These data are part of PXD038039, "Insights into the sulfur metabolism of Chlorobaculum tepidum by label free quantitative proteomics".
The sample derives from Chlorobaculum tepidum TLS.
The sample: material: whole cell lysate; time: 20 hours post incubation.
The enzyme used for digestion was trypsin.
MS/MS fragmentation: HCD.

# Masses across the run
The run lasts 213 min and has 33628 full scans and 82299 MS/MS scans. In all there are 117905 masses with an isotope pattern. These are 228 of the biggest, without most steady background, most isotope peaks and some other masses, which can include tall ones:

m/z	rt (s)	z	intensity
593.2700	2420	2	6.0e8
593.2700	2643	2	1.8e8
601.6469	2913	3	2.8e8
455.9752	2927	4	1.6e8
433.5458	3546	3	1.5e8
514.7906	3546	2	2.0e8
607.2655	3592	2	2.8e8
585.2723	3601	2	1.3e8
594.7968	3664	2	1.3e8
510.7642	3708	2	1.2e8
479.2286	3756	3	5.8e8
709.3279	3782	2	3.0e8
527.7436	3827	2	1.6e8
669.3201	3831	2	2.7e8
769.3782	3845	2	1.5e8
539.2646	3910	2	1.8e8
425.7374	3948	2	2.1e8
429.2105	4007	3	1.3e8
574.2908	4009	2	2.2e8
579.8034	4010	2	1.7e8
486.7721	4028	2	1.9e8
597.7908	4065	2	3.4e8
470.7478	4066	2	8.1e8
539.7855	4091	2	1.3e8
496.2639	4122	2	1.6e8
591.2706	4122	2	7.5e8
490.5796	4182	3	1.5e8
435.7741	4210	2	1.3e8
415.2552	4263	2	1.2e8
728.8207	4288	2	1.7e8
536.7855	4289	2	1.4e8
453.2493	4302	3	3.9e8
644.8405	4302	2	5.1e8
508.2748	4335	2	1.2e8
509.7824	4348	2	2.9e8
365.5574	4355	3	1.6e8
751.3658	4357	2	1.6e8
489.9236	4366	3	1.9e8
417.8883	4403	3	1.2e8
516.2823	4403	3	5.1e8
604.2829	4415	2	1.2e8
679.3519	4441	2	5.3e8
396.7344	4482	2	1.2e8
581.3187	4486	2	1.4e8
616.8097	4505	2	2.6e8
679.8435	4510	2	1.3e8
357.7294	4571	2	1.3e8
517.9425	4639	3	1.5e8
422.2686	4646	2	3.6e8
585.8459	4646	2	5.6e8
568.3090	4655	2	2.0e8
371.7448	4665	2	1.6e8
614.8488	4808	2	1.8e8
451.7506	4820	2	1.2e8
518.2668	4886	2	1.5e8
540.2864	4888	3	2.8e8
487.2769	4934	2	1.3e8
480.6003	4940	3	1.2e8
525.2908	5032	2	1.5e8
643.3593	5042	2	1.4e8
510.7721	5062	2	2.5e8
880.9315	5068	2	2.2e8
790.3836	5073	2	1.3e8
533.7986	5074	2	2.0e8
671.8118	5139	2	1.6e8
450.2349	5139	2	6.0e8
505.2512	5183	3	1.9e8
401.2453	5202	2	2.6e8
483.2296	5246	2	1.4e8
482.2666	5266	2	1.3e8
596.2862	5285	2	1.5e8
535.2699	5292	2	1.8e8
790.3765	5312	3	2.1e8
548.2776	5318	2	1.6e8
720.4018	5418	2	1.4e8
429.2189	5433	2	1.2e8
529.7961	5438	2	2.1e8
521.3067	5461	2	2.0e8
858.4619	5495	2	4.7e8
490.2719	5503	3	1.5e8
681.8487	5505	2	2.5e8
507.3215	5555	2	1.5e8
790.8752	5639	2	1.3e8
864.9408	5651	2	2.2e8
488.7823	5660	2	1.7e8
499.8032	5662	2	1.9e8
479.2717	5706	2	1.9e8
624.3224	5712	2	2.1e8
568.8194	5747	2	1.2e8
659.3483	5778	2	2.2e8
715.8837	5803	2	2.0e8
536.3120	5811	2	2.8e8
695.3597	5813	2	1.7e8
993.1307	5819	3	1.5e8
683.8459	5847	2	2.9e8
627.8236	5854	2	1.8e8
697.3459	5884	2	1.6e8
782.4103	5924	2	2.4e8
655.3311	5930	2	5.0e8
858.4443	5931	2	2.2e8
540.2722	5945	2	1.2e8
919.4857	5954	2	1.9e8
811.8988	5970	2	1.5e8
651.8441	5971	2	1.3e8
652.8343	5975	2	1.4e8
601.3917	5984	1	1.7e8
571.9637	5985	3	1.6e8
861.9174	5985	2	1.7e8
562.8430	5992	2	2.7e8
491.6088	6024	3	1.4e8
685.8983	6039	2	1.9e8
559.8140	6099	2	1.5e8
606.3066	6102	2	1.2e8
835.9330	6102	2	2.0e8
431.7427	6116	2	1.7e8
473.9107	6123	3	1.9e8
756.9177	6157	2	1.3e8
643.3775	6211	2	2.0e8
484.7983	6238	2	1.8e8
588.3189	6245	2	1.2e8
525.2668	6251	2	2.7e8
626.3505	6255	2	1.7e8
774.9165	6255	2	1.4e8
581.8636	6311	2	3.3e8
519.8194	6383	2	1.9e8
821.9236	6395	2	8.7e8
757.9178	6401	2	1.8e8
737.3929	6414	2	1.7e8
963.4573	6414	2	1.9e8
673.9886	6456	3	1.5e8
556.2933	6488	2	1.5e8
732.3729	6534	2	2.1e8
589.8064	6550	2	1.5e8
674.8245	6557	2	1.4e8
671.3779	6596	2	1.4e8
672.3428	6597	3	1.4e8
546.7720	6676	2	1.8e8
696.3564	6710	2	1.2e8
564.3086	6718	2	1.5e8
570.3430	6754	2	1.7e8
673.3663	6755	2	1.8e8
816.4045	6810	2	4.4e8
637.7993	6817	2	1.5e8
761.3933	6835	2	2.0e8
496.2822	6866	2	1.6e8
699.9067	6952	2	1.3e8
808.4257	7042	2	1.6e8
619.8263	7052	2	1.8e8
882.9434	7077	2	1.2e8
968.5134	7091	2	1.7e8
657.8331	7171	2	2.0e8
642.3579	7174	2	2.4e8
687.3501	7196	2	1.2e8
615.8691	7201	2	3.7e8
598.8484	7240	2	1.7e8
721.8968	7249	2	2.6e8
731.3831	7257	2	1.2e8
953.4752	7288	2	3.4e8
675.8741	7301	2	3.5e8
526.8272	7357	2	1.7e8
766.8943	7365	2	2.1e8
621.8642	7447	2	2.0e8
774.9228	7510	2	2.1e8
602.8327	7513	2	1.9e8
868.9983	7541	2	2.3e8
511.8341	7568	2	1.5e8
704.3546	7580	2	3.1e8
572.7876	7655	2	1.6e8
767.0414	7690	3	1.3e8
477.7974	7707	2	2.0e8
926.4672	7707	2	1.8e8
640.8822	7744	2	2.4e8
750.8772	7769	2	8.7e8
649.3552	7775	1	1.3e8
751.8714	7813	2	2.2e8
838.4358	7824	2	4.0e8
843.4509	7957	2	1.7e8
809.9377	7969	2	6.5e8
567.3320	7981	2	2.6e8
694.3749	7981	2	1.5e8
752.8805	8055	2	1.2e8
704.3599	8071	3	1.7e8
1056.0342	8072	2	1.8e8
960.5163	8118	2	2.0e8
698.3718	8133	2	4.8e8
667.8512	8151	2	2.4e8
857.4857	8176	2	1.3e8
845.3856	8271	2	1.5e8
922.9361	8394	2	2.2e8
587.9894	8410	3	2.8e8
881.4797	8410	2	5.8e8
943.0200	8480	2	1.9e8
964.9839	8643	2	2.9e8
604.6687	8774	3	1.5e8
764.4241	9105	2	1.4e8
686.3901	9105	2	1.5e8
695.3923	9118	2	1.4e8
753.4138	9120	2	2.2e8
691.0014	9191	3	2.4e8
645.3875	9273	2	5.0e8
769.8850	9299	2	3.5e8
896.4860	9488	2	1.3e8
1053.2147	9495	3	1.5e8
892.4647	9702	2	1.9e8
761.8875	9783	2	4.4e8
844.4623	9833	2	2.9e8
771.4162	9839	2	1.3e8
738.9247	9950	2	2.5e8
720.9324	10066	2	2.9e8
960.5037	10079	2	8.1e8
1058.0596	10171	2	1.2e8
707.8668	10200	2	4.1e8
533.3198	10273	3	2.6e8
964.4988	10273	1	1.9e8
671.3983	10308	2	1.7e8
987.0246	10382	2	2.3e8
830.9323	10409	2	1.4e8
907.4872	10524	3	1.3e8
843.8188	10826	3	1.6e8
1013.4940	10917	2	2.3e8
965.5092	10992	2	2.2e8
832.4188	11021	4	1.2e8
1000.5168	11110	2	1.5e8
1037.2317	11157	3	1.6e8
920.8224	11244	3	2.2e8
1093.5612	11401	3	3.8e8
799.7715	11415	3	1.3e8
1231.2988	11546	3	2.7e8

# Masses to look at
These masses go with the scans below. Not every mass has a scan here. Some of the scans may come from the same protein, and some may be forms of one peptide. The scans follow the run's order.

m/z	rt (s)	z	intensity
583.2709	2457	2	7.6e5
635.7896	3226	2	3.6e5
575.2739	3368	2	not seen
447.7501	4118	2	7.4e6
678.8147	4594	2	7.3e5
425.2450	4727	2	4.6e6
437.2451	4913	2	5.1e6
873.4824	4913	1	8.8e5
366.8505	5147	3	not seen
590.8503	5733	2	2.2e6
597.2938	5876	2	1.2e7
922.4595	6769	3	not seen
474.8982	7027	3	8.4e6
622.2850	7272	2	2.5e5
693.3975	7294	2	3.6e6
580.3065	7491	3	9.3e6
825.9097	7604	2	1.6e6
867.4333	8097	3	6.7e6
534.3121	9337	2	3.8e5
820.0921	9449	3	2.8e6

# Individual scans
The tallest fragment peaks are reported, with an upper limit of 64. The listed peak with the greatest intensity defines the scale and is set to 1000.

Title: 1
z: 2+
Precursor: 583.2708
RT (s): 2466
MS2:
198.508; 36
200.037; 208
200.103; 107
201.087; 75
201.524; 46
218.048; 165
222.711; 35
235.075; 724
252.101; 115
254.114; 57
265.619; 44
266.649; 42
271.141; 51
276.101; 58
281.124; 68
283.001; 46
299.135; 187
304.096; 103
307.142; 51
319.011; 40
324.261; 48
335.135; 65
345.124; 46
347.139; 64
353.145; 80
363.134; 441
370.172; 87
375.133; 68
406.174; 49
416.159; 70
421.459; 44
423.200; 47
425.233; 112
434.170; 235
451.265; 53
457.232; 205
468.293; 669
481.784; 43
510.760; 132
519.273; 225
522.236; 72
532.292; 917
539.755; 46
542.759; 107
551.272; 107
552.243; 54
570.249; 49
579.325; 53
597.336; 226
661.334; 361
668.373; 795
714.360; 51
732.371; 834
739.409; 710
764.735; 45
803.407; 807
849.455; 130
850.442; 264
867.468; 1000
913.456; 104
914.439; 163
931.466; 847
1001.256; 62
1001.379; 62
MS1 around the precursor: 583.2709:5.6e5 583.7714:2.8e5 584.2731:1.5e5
Marked peaks: {"532.29": "y4", "661.33": "y5 +E", "732.37": "y6 +A", "803.41": "y7 +A", "931.47": "y8 +Q", "539.76": "y9^2 +M[+15.9949]", "235.08": "b2 +SM[+15.9949]", "363.13": "b3 +Q", "434.17": "b4 +A", "468.29": "y4-64", "597.34": "y5-64", "668.37": "y6-64", "714.36": "y6-18", "739.41": "y7-64", "867.47": "y8-64", "913.46": "y8-18", "914.44": "y8-17", "457.23": "y8-18^2", "299.14": "b3-64", "345.12": "b3-18", "370.17": "b4-64", "416.16": "b4-18", "570.25": "b6-64", "335.14": "a3", "406.17": "a4", "551.27": "parent-64^2", "200.10": "int. QA", "201.09": "int. AE", "271.14": "int. QAA", "276.10": "int. M[+15.9949]Q", "347.14": "int. M[+15.9949]QA"}
First choice: SM[+15.9949]QAAEPIM[+15.9949]R - 99%

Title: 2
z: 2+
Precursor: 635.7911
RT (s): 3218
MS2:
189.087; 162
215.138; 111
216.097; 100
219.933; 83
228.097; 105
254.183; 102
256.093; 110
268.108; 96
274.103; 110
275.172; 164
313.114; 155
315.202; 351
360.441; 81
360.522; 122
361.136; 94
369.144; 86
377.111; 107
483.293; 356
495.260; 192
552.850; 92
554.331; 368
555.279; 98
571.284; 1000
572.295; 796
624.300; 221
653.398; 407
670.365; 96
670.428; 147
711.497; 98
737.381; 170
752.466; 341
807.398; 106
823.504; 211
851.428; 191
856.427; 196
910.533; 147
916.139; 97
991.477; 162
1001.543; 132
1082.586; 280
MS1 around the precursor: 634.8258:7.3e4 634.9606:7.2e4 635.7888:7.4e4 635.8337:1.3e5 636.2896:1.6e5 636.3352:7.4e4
Marked peaks: {"275.17": "y3 +GAK", "495.26": "y5 +GY", "624.30": "y6 +E", "737.38": "y7 +L", "851.43": "y8 +N", "216.10": "b2 +TN", "256.09": "b3-17"}
First choice: TNGM[+15.9949]NLEGYGAK - 90%

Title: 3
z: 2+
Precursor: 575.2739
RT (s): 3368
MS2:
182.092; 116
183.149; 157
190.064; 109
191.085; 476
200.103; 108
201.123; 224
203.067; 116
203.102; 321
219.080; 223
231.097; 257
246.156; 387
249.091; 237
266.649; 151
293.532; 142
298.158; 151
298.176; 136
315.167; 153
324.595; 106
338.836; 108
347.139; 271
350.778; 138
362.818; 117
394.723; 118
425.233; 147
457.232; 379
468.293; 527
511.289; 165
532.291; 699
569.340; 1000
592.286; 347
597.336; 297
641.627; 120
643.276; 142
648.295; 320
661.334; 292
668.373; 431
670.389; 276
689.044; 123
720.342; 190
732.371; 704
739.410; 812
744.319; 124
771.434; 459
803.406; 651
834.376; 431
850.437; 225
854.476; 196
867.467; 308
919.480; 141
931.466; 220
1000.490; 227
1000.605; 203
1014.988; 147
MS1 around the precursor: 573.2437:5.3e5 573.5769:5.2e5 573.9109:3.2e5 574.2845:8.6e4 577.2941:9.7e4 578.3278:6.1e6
Relative to scan 1, the neutral mass is about 15.99 Da lighter. The peaks in common include that scan's y4, y5, y6, y7 and y8. Moved by the same mass: that scan's b2 to 219.08, b3 to 347.14.
Marked peaks: {"532.29": "y4", "661.33": "y5 +E", "732.37": "y6 +A", "803.41": "y7 +A", "931.47": "y8 +Q", "219.08": "b2 +SM", "347.14": "b3 +Q", "468.29": "y4-64", "597.34": "y5-64", "668.37": "y6-64", "739.41": "y7-64", "867.47": "y8-64", "457.23": "y8-18^2", "191.09": "a2"}
First choice: SMQAAEPIM[+15.9949]R - 99%

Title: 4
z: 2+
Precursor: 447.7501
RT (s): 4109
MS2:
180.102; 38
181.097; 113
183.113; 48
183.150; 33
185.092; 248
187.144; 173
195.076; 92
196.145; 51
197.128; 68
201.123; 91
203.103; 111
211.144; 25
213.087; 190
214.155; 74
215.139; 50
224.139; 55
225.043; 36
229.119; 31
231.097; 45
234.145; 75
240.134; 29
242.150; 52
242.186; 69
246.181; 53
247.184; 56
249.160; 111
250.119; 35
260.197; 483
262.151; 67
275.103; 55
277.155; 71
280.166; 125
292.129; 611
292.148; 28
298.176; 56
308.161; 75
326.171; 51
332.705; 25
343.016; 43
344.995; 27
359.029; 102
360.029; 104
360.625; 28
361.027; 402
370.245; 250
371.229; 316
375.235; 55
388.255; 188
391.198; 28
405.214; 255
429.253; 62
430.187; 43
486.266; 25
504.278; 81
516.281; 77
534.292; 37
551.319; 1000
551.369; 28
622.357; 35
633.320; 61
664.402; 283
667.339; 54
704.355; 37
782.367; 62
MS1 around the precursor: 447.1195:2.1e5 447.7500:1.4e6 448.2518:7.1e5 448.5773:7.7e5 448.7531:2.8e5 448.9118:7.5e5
Marked peaks: {"260.20": "y2 +IK", "388.26": "y3 +Q", "551.32": "y4 +Y", "664.40": "y5 +I", "332.71": "y5^2", "231.10": "b2 +ET", "242.19": "y2-18", "370.25": "y3-18", "371.23": "y3-17", "534.29": "y4-17", "213.09": "b2-18", "326.17": "b3-18", "203.10": "a2", "405.21": "int. IYQ"}
First choice: ETIYQIK - 99%
Looks chimeric with: KPLEATAEEISR, charge 3, m/z 448.58; its peaks: y2 262.15, y3 375.24, y4 504.28, y5 633.32, y6 704.36

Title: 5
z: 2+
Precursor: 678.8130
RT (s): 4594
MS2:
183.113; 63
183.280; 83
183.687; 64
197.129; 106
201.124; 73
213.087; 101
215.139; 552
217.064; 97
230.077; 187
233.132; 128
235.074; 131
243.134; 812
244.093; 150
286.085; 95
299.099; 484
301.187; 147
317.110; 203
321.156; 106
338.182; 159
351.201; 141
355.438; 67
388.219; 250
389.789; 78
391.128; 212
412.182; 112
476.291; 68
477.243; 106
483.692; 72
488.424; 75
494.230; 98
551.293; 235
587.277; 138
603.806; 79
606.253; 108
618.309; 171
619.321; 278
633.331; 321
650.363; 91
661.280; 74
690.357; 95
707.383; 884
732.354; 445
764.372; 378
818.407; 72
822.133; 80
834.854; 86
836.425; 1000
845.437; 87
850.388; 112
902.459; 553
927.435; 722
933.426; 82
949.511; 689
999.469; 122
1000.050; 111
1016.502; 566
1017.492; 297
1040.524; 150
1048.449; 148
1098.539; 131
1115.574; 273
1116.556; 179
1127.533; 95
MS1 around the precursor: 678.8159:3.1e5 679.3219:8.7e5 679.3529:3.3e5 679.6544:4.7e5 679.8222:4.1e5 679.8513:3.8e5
Marked peaks: {"477.24": "y4", "633.33": "y6 +GV", "764.37": "y7 +M", "927.44": "y8 +Y", "1040.52": "y9 +I", "230.08": "b2 +DN", "317.11": "b3 +S", "299.10": "b3-18", "412.18": "b4-18"}
First choice: DNSIYMGVSSQR - 99%
Looks chimeric with: IEVNGLNTESGPK, charge 2, m/z 679.35; its peaks: b2 243.13, y3 301.19, y4 388.22, y6 618.31, y7 732.35, y8 845.44, y9 902.46, y10 1016.50, y11 1115.57

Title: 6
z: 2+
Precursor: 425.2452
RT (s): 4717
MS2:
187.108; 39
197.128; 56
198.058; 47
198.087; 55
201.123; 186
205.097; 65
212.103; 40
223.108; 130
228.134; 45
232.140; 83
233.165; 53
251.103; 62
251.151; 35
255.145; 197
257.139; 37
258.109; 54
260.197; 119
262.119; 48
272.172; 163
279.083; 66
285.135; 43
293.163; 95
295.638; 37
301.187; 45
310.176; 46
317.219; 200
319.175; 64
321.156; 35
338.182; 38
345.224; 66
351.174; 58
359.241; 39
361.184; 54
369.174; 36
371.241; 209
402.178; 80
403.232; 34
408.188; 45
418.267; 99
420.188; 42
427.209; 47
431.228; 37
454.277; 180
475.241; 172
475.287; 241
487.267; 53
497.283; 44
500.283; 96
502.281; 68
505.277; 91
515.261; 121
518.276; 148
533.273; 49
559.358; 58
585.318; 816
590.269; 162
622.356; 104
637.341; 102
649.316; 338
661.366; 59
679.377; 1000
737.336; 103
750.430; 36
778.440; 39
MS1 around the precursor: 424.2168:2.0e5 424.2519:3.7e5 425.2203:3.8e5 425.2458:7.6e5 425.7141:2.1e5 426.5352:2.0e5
Marked peaks: {"260.20": "y2 +LK", "317.22": "y3 +G", "418.27": "y4 +T", "475.29": "y5 +G", "622.36": "y6 +F", "679.38": "y7 +G", "778.44": "y8 +V", "228.13": "b3 +AVG", "533.27": "b6 +FGT", "201.12": "y4-17^2", "661.37": "y7-18", "515.26": "b6-18", "505.28": "a6", "262.12": "int. GFG"}
First choice: AVGFGTGLK - 99%

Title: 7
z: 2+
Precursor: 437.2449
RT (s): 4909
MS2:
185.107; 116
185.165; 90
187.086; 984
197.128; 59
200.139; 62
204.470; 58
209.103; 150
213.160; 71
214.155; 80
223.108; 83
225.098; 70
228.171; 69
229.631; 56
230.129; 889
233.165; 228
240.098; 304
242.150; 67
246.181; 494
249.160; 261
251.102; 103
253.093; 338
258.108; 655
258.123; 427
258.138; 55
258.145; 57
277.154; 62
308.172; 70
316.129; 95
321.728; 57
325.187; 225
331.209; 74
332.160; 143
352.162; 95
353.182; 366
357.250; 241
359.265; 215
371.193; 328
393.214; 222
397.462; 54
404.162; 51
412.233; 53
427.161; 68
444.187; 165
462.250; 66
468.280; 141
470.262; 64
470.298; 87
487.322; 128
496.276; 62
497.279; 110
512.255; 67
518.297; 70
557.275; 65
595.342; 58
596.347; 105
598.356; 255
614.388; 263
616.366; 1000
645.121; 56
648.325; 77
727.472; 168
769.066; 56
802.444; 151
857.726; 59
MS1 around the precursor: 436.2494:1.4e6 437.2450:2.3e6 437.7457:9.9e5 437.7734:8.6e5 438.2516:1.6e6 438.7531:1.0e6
Marked peaks: {"246.18": "y2 +VK", "359.27": "y3 +I", "487.32": "y4 +Q", "616.37": "y5 +E", "802.44": "y6 +W", "258.12": "b2 +AW", "228.17": "y2-18", "470.30": "y4-17", "598.36": "y5-18", "393.21": "y6-17^2", "230.13": "a2", "353.18": "int. EQI-18", "371.19": "int. EQI", "444.19": "int. WEQ", "470.26": "int. EQIV", "557.28": "int. WEQI"}
First choice: AWEQIVK - 99%

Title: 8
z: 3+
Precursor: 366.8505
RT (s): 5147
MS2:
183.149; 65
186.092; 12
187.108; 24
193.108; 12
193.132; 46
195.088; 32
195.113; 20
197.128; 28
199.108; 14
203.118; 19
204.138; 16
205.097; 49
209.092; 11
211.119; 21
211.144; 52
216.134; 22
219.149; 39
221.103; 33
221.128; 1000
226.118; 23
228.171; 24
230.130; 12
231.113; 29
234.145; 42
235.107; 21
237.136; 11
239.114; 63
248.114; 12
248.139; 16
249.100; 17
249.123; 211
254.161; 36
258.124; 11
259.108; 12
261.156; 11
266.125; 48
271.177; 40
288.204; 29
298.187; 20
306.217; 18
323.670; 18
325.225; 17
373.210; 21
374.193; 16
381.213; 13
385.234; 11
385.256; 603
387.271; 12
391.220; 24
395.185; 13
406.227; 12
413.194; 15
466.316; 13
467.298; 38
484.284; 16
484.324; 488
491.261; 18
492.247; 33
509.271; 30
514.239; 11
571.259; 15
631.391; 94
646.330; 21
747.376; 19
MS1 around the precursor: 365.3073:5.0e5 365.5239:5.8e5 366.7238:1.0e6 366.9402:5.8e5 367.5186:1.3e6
Marked peaks: {"234.15": "y2 +SK", "381.21": "y3 +F", "509.27": "y4 +Q", "646.33": "y5 +H", "323.67": "y5^2", "747.38": "y6 +T", "374.19": "y6^2", "205.10": "b2 +FG", "216.13": "y2-18", "491.26": "y4-18", "492.25": "y4-17"}
First choice: FGFTHQFSK - 90%

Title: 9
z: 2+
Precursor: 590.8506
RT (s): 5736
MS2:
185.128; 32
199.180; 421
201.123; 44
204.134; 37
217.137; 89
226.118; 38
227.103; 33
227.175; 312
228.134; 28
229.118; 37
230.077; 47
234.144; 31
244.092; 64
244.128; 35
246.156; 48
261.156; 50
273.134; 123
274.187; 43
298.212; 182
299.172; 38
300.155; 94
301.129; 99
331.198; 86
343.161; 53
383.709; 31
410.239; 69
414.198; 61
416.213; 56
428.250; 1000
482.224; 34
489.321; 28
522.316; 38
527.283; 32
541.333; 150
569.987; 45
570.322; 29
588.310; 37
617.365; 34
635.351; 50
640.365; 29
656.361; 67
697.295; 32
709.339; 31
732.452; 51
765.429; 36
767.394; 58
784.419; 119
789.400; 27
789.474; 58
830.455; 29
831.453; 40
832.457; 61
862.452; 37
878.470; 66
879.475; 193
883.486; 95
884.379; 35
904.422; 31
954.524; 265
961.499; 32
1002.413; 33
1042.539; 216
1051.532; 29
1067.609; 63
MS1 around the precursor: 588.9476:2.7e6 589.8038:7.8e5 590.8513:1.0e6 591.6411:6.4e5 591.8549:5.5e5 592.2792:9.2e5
Marked peaks: {"234.14": "y2 +SK", "331.20": "y3 +P", "428.25": "y4 +P", "541.33": "y5 +I", "656.36": "y6 +D", "784.42": "y7 +Q", "883.49": "y8 +V", "954.52": "y9 +A", "1067.61": "y10 +L", "227.18": "b2 +IL", "298.21": "b3 +A", "640.37": "b6 +VQD", "410.24": "y4-18", "767.39": "y7-17", "383.71": "y7-18^2", "199.18": "a2", "185.13": "int. LA", "201.12": "int. DI-28", "228.13": "int. VQ", "229.12": "int. DI", "244.09": "int. QD", "299.17": "int. AVQ", "343.16": "int. VQD", "414.20": "int. AVQD"}
First choice: ILAVQDIPPSK - 99%

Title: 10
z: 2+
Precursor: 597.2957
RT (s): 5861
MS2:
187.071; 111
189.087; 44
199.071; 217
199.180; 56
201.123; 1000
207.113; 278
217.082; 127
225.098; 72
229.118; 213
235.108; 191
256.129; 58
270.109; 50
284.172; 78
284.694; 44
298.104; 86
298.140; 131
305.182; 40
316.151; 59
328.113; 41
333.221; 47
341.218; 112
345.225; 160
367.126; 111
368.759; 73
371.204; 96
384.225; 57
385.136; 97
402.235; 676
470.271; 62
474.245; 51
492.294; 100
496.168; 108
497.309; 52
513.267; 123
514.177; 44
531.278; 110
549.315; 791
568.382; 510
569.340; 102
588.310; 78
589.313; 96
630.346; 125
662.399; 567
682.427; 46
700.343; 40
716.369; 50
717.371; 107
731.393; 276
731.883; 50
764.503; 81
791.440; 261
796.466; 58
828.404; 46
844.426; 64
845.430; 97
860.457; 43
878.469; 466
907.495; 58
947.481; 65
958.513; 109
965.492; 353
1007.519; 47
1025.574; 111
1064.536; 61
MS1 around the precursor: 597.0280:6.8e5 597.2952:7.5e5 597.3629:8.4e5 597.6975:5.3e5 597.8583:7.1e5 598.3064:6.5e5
Marked peaks: {"345.23": "y3 +GIR", "492.29": "y4 +F", "549.32": "y5 +G", "662.40": "y6 +I", "791.44": "y7 +E", "878.47": "y8 +S", "1007.52": "y9 +E", "1064.54": "y10 +G", "187.07": "b2 +EG", "860.46": "y8-18", "298.10": "b3-18", "385.14": "b4-18", "514.18": "b5-18"}
First choice: EGESEIGFGIR - 99%
Looks chimeric with: DISFTVEPGTK, charge 2, m/z 597.31; its peaks: b2 229.12, y3 305.18, b3 316.15, y4 402.24, y5 531.28, y6 630.35, y7 731.39, y9 965.49

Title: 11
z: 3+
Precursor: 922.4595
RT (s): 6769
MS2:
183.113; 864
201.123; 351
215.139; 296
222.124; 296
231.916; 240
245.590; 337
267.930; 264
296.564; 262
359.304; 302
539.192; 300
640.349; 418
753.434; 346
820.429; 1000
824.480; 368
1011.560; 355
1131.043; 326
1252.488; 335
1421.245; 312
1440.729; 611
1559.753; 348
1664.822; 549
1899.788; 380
Marked peaks: {"640.35": "y5", "753.43": "y6 +L", "1440.73": "y12", "1664.82": "y14 +SH", "201.12": "b2 +VT", "1131.04": "y20-17^2", "183.11": "b2-18", "215.14": "int. LT"}
First choice: VTATN[+0.9840]GDQTVISHSQTNWALNLTHR - 80% or anything else - 20%

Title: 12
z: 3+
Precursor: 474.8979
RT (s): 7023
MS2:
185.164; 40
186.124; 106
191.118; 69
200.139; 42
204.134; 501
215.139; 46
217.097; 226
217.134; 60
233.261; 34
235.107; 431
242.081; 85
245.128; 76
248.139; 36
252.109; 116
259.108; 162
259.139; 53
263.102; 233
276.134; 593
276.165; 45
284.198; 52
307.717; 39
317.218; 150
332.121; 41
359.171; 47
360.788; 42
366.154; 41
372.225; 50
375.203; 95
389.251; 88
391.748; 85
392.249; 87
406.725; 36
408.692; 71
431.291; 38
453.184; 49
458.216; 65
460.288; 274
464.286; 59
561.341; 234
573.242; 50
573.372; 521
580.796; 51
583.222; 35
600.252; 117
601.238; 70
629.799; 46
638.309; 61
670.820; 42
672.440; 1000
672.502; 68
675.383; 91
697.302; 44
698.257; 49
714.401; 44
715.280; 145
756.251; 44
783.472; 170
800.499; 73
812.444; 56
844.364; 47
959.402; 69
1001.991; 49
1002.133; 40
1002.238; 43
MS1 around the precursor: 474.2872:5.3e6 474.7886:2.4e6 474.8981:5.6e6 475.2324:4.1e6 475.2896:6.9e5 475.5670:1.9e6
Marked peaks: {"204.13": "y2 +GK", "317.22": "y3 +I", "464.29": "y4 +F", "561.34": "y5 +P", "675.38": "y6 +N", "812.44": "y7 +H", "406.73": "y7^2", "580.80": "y10^2 +FSN", "638.31": "y11^2 +D", "263.10": "b2 +FD", "959.40": "b8", "186.12": "y2-18", "629.80": "y11-17^2", "235.11": "a2", "359.17": "int. NPF", "366.15": "int. NHN", "453.18": "int. SNHN"}
First choice: FDFSNHNPFIGK - 99%
Looks chimeric with: FQVLALTR, charge 2, m/z 474.29; its peaks: b2 276.13, y2 276.17, b3 375.20, y3 389.25, y4 460.29, y5 573.37, y6 672.44, y7 800.50

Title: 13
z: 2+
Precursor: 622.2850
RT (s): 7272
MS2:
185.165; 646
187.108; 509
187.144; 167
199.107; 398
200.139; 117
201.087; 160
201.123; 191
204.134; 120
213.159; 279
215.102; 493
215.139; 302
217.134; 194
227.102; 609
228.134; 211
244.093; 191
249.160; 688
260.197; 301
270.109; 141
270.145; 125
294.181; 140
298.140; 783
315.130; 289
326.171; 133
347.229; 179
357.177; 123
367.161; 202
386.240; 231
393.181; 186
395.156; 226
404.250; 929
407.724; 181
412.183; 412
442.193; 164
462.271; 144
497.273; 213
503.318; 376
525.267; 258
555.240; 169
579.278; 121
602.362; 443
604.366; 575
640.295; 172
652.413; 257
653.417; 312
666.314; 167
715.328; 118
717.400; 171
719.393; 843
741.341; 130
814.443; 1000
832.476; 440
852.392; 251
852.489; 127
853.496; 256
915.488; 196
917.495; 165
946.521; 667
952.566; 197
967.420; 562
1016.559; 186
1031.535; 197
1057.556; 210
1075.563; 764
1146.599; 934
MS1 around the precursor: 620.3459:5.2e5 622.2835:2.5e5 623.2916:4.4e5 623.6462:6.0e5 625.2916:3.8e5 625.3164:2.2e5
Marked peaks: {"393.18": "y3 +MDK", "579.28": "y5 +SV", "666.31": "y6 +S", "852.39": "y7 +W", "967.42": "y8 +D", "249.16": "a2"}
First choice: YIDWSSVMDK - 90%

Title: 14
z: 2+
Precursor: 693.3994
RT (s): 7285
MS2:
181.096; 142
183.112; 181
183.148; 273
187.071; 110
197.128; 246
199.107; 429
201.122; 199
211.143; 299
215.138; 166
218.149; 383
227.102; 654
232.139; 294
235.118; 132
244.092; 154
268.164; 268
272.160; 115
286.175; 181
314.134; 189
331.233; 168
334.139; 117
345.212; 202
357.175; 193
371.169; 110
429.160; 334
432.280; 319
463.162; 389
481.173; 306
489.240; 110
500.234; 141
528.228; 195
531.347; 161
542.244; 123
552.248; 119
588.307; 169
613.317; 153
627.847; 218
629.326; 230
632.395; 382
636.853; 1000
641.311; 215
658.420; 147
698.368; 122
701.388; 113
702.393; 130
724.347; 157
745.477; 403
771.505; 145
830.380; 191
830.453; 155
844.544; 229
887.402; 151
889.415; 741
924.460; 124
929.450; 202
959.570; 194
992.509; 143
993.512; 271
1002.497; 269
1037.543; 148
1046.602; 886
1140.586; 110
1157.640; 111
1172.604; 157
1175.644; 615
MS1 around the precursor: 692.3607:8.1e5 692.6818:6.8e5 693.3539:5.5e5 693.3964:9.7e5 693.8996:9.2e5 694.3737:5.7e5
Marked peaks: {"218.15": "y2 +AK", "331.23": "y3 +I", "432.28": "y4 +T", "531.35": "y5 +V", "632.40": "y6 +T", "745.48": "y7 +L", "844.54": "y8 +V", "959.57": "y9 +D", "1046.60": "y10 +S", "1175.64": "y11 +E", "636.85": "y12^2 +P", "211.14": "b2 +LP", "542.24": "b5 +ESD", "641.31": "b6 +V", "201.12": "y2-17", "1157.64": "y11-18", "627.85": "y12-18^2", "1037.54": "b10-18", "183.15": "a2", "613.32": "a6", "199.11": "int. PE-28", "227.10": "int. PE", "314.13": "int. PES", "429.16": "int. PESD", "528.23": "int. PESDV"}
First choice: LPESDVLTVTIAK - 99%
Looks chimeric with: ITAVLPYYGYAR, charge 2, m/z 693.87; its peaks: b2 215.14, b3 286.18, y7 889.42, y8 1002.50, y10 1172.60

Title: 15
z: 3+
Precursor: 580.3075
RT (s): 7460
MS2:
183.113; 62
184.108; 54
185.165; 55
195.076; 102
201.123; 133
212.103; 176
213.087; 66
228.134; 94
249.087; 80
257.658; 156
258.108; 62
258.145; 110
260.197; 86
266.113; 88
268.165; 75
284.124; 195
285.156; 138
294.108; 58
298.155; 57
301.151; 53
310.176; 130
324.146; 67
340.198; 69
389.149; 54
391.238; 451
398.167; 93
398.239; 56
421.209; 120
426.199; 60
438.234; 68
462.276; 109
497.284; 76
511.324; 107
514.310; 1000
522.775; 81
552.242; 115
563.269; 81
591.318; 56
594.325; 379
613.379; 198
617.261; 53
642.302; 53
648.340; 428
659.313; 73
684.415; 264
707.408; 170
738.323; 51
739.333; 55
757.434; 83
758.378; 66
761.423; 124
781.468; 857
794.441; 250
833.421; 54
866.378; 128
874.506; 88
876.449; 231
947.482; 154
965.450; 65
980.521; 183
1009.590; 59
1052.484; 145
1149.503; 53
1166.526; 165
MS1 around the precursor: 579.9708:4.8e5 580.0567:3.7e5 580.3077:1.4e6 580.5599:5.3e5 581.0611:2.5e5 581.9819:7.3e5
Marked peaks: {"310.18": "y2 +YK", "438.23": "y3 +Q", "594.33": "y5 +GV", "707.41": "y6 +L", "794.44": "y7 +S", "980.52": "y8 +W", "659.31": "b5", "758.38": "b6 +V", "421.21": "y3-17", "298.16": "b2-17"}
First choice: WKDQTVWSLGVQYK picked at isotope +1 - 90%

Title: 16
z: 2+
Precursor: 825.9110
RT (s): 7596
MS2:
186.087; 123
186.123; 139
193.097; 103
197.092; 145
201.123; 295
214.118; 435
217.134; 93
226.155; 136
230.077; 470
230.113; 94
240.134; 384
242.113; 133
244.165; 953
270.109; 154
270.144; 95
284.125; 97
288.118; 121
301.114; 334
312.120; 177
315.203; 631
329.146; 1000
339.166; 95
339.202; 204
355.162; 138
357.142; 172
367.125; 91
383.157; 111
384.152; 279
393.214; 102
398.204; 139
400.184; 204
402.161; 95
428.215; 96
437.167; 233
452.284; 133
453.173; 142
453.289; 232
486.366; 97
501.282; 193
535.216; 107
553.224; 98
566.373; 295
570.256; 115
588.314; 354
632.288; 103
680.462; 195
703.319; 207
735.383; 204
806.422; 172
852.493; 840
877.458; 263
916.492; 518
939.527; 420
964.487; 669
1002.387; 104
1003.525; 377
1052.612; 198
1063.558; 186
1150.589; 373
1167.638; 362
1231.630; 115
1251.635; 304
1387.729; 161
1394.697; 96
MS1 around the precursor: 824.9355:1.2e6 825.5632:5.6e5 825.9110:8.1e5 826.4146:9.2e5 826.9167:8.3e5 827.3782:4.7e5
Marked peaks: {"244.17": "y2 +PK", "315.20": "y3 +A", "501.28": "y4 +W", "588.31": "y5 +S", "735.38": "y6 +F", "806.42": "y7 +A", "877.46": "y8 +A", "964.49": "y9 +S", "1063.56": "y10 +V", "1150.59": "y11 +S", "1251.64": "y12 +T", "214.12": "b2 +VN", "329.15": "b3 +D", "400.18": "b4 +A", "226.16": "y2-18", "197.09": "b2-17", "312.12": "b3-17", "383.16": "b4-17", "570.26": "b6-18", "186.12": "a2", "230.08": "int. ND", "230.11": "int. SAA", "270.11": "int. DAT-18", "288.12": "int. DAT", "301.11": "int. NDA", "402.16": "int. NDAT"}
First choice: VNDATSVSAAFSWAPK - 99%
Looks chimeric with: VTGYDLSPEM[+15.9949]LAIAR, charge 2, m/z 826.42; its peaks: b2 201.12, y8 916.49, y9 1003.53, y11 1231.63, y12 1394.70

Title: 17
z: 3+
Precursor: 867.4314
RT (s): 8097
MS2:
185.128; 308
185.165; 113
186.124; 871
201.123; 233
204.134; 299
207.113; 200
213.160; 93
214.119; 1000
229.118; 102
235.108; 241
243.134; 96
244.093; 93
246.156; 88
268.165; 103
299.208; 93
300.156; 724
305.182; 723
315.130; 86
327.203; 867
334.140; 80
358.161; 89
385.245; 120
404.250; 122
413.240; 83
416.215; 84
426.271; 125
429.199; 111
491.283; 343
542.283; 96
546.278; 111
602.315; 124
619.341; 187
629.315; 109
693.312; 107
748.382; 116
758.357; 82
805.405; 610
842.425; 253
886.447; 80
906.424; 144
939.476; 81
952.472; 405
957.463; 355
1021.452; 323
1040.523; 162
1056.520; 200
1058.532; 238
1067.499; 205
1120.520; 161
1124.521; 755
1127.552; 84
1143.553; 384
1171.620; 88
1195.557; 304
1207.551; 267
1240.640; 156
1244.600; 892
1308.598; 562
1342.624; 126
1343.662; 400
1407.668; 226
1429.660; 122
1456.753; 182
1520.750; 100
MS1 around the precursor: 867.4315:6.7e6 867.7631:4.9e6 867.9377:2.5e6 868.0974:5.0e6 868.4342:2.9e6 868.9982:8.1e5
Marked peaks: {"204.13": "y2 +GK", "305.18": "y3 +T", "404.25": "y4 +V", "491.28": "y5 +S", "619.34": "y6 +Q", "748.38": "y7 +E", "805.41": "y8 +G", "952.47": "y9 +F", "1067.50": "y10 +D", "1124.52": "y11 +G", "1195.56": "y12 +A", "1342.62": "y13 +F", "1429.66": "y14 +S", "185.13": "b2 +LA", "300.16": "b3 +D", "413.24": "b4 +L", "542.28": "b5 +E", "758.36": "b7 +TD", "886.45": "b8 +K", "1058.53": "b10 +AT", "1171.62": "b11 +L", "186.12": "y2-18", "602.32": "y6-17", "939.48": "b9-18", "1040.52": "b10-18", "1240.64": "b12-18", "385.25": "a4", "201.12": "int. LS", "207.11": "int. SF-28", "229.12": "int. DL", "235.11": "int. SF", "243.13": "int. LE", "244.09": "int. AGD", "315.13": "int. GEQ", "334.14": "int. FGE", "358.16": "int. DLE", "416.22": "int. TDKA", "429.20": "int. ADLE"}
First choice: LADLETDKATLSFAGDFGEQSVTGK - 99%
Looks chimeric with: NVLVTSVDNVM[+15.9949]NWAR, charge 2, m/z 867.44; its peaks: b2 214.12, y2 246.16, b3 327.20, b4 426.27, y4 546.28, y5 693.31, y7 906.42, y8 1021.45, y9 1120.52, y10 1207.55, y11 1308.60, y12 1407.67, y13 1520.75

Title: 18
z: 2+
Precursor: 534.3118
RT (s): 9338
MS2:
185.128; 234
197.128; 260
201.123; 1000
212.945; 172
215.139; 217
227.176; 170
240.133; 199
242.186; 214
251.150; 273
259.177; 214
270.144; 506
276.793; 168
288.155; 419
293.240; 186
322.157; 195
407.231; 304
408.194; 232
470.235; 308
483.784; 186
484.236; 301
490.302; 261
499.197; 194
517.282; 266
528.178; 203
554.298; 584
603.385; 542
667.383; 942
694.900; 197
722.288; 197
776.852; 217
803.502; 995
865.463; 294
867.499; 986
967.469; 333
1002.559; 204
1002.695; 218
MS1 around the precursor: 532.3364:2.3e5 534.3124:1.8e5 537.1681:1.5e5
Marked peaks: {"407.23": "y3 +M[+15.9949]LK", "554.30": "y4 +F", "667.38": "y5 +L", "867.50": "y7 +SI", "201.12": "b2 +SL", "288.16": "b3 +S", "242.19": "y2-18", "490.30": "y4-64", "603.39": "y5-64", "803.50": "y7-64", "270.14": "b3-18", "408.19": "int. LFM[+15.9949]"}
First choice: SLSILFM[+15.9949]LK - 99%

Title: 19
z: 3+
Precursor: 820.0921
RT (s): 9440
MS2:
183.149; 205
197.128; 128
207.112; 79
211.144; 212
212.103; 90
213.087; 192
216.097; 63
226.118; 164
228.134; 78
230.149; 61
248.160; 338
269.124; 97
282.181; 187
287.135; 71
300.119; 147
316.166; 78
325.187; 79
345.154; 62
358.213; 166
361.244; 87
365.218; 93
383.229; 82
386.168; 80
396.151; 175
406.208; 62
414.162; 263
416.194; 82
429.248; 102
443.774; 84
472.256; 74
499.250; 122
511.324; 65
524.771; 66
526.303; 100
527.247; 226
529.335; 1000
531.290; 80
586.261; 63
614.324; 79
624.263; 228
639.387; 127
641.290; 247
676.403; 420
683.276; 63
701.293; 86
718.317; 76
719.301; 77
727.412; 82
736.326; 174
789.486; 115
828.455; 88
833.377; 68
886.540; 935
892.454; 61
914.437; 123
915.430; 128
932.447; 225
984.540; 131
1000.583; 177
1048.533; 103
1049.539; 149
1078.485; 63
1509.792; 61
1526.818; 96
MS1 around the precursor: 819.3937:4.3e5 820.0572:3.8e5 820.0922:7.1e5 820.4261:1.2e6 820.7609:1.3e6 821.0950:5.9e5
Marked peaks: {"248.16": "y2 +TK", "361.24": "y3 +I", "529.34": "y5 +PA", "676.40": "y6 +F", "789.49": "y7 +L", "886.54": "y8 +P", "443.77": "y8^2", "1000.58": "y9 +N", "1526.82": "y14", "287.14": "b4", "736.33": "b8", "833.38": "b9 +P", "932.45": "b10 +V", "230.15": "y2-18", "511.32": "y5-18", "1509.79": "y14-17", "269.12": "b4-18", "416.19": "b5-18", "718.32": "b8-18", "719.30": "b8-17", "914.44": "b10-18", "183.15": "int. PL-28", "197.13": "int. PV", "211.14": "int. PL", "212.10": "int. NP", "213.09": "int. PD", "216.10": "int. TN", "228.13": "int. NL", "282.18": "int. PAI", "300.12": "int. PDS", "316.17": "int. FPA", "325.19": "int. LNP", "358.21": "int. PLF", "383.23": "int. PAIT", "414.16": "int. PDSN", "429.25": "int. LFPA", "472.26": "int. NPLF", "526.30": "int. PLFPA", "527.25": "int. PDSNL", "639.39": "int. PLFPAI", "641.29": "int. PDSNLN"}
First choice: AGASFSTNPVPDSNLNPLFPAITK - 90%

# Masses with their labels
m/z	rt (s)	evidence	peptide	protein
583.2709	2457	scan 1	SM[+15.9949]QAAEPIM[+15.9949]R	Uncharacterized protein (Q8KAB8)
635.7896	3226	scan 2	TNGM[+15.9949]NLEGYGAK	Toluene transport protein, putative (Q8KAD3)
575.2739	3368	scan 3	SMQAAEPIM[+15.9949]R	Uncharacterized protein (Q8KAB8)
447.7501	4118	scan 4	ETIYQIK	Uncharacterized protein (Q8KAB8)
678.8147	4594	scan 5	DNSIYMGVSSQR	Biopolymer transporter ExbD (Q8KC41)
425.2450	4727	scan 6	AVGFGTGLK	Toluene transport protein, putative (Q8KAD3)
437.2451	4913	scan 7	AWEQIVK	Uncharacterized protein (Q8KAB8)
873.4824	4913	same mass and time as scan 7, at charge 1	AWEQIVK	Uncharacterized protein (Q8KAB8)
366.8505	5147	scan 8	FGFTHQFSK	Toluene transport protein, putative (Q8KAD3)
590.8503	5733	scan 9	ILAVQDIPPSK	Uncharacterized protein (Q8KAB8)
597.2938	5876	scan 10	EGESEIGFGIR	Toluene transport protein, putative (Q8KAD3)
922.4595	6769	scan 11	VTATN[+0.9840]GDQTVISHSQTNWALNLTHR (uncertain)	Toluene transport protein, putative (Q8KAD3), if the peptide is right
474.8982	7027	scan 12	FDFSNHNPFIGK	Toluene transport protein, putative (Q8KAD3)
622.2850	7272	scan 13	YIDWSSVMDK	Toluene transport protein, putative (Q8KAD3)
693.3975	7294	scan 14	LPESDVLTVTIAK	Biopolymer transporter ExbD (Q8KC41)
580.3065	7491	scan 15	WKDQTVWSLGVQYK picked at isotope +1	Toluene transport protein, putative (Q8KAD3)
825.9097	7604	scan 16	VNDATSVSAAFSWAPK	Toluene transport protein, putative (Q8KAD3)
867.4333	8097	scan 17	LADLETDKATLSFAGDFGEQSVTGK	Toluene transport protein, putative (Q8KAD3)
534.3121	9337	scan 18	SLSILFM[+15.9949]LK	Uncharacterized protein (Q8KAB8)
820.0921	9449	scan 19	AGASFSTNPVPDSNLNPLFPAITK	Toluene transport protein, putative (Q8KAD3)

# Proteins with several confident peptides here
- Scans 1, 3, 4, 7, 9 and 18: 5 peptides of Uncharacterized protein (CT2245, Q8KAB8). These scans cover residues 4-10, 57-66, 70-89 and 123-129 of its 146 residues.
- Scans 2, 6, 8, 10, 12, 13, 15, 16, 17 and 19: 10 peptides of Toluene transport protein, putative (CT2230, Q8KAD3). These scans cover residues 24-35, 65-75, 232-261, 275-299, 331-340, 368-381, 390-413 and 424-439 of its 465 residues. Scan 11 may belong here too.
- Scans 5 and 14: 2 peptides of Biopolymer transporter ExbD (CT1585, Q8KC41). These scans cover residues 54-78 of its 177 residues.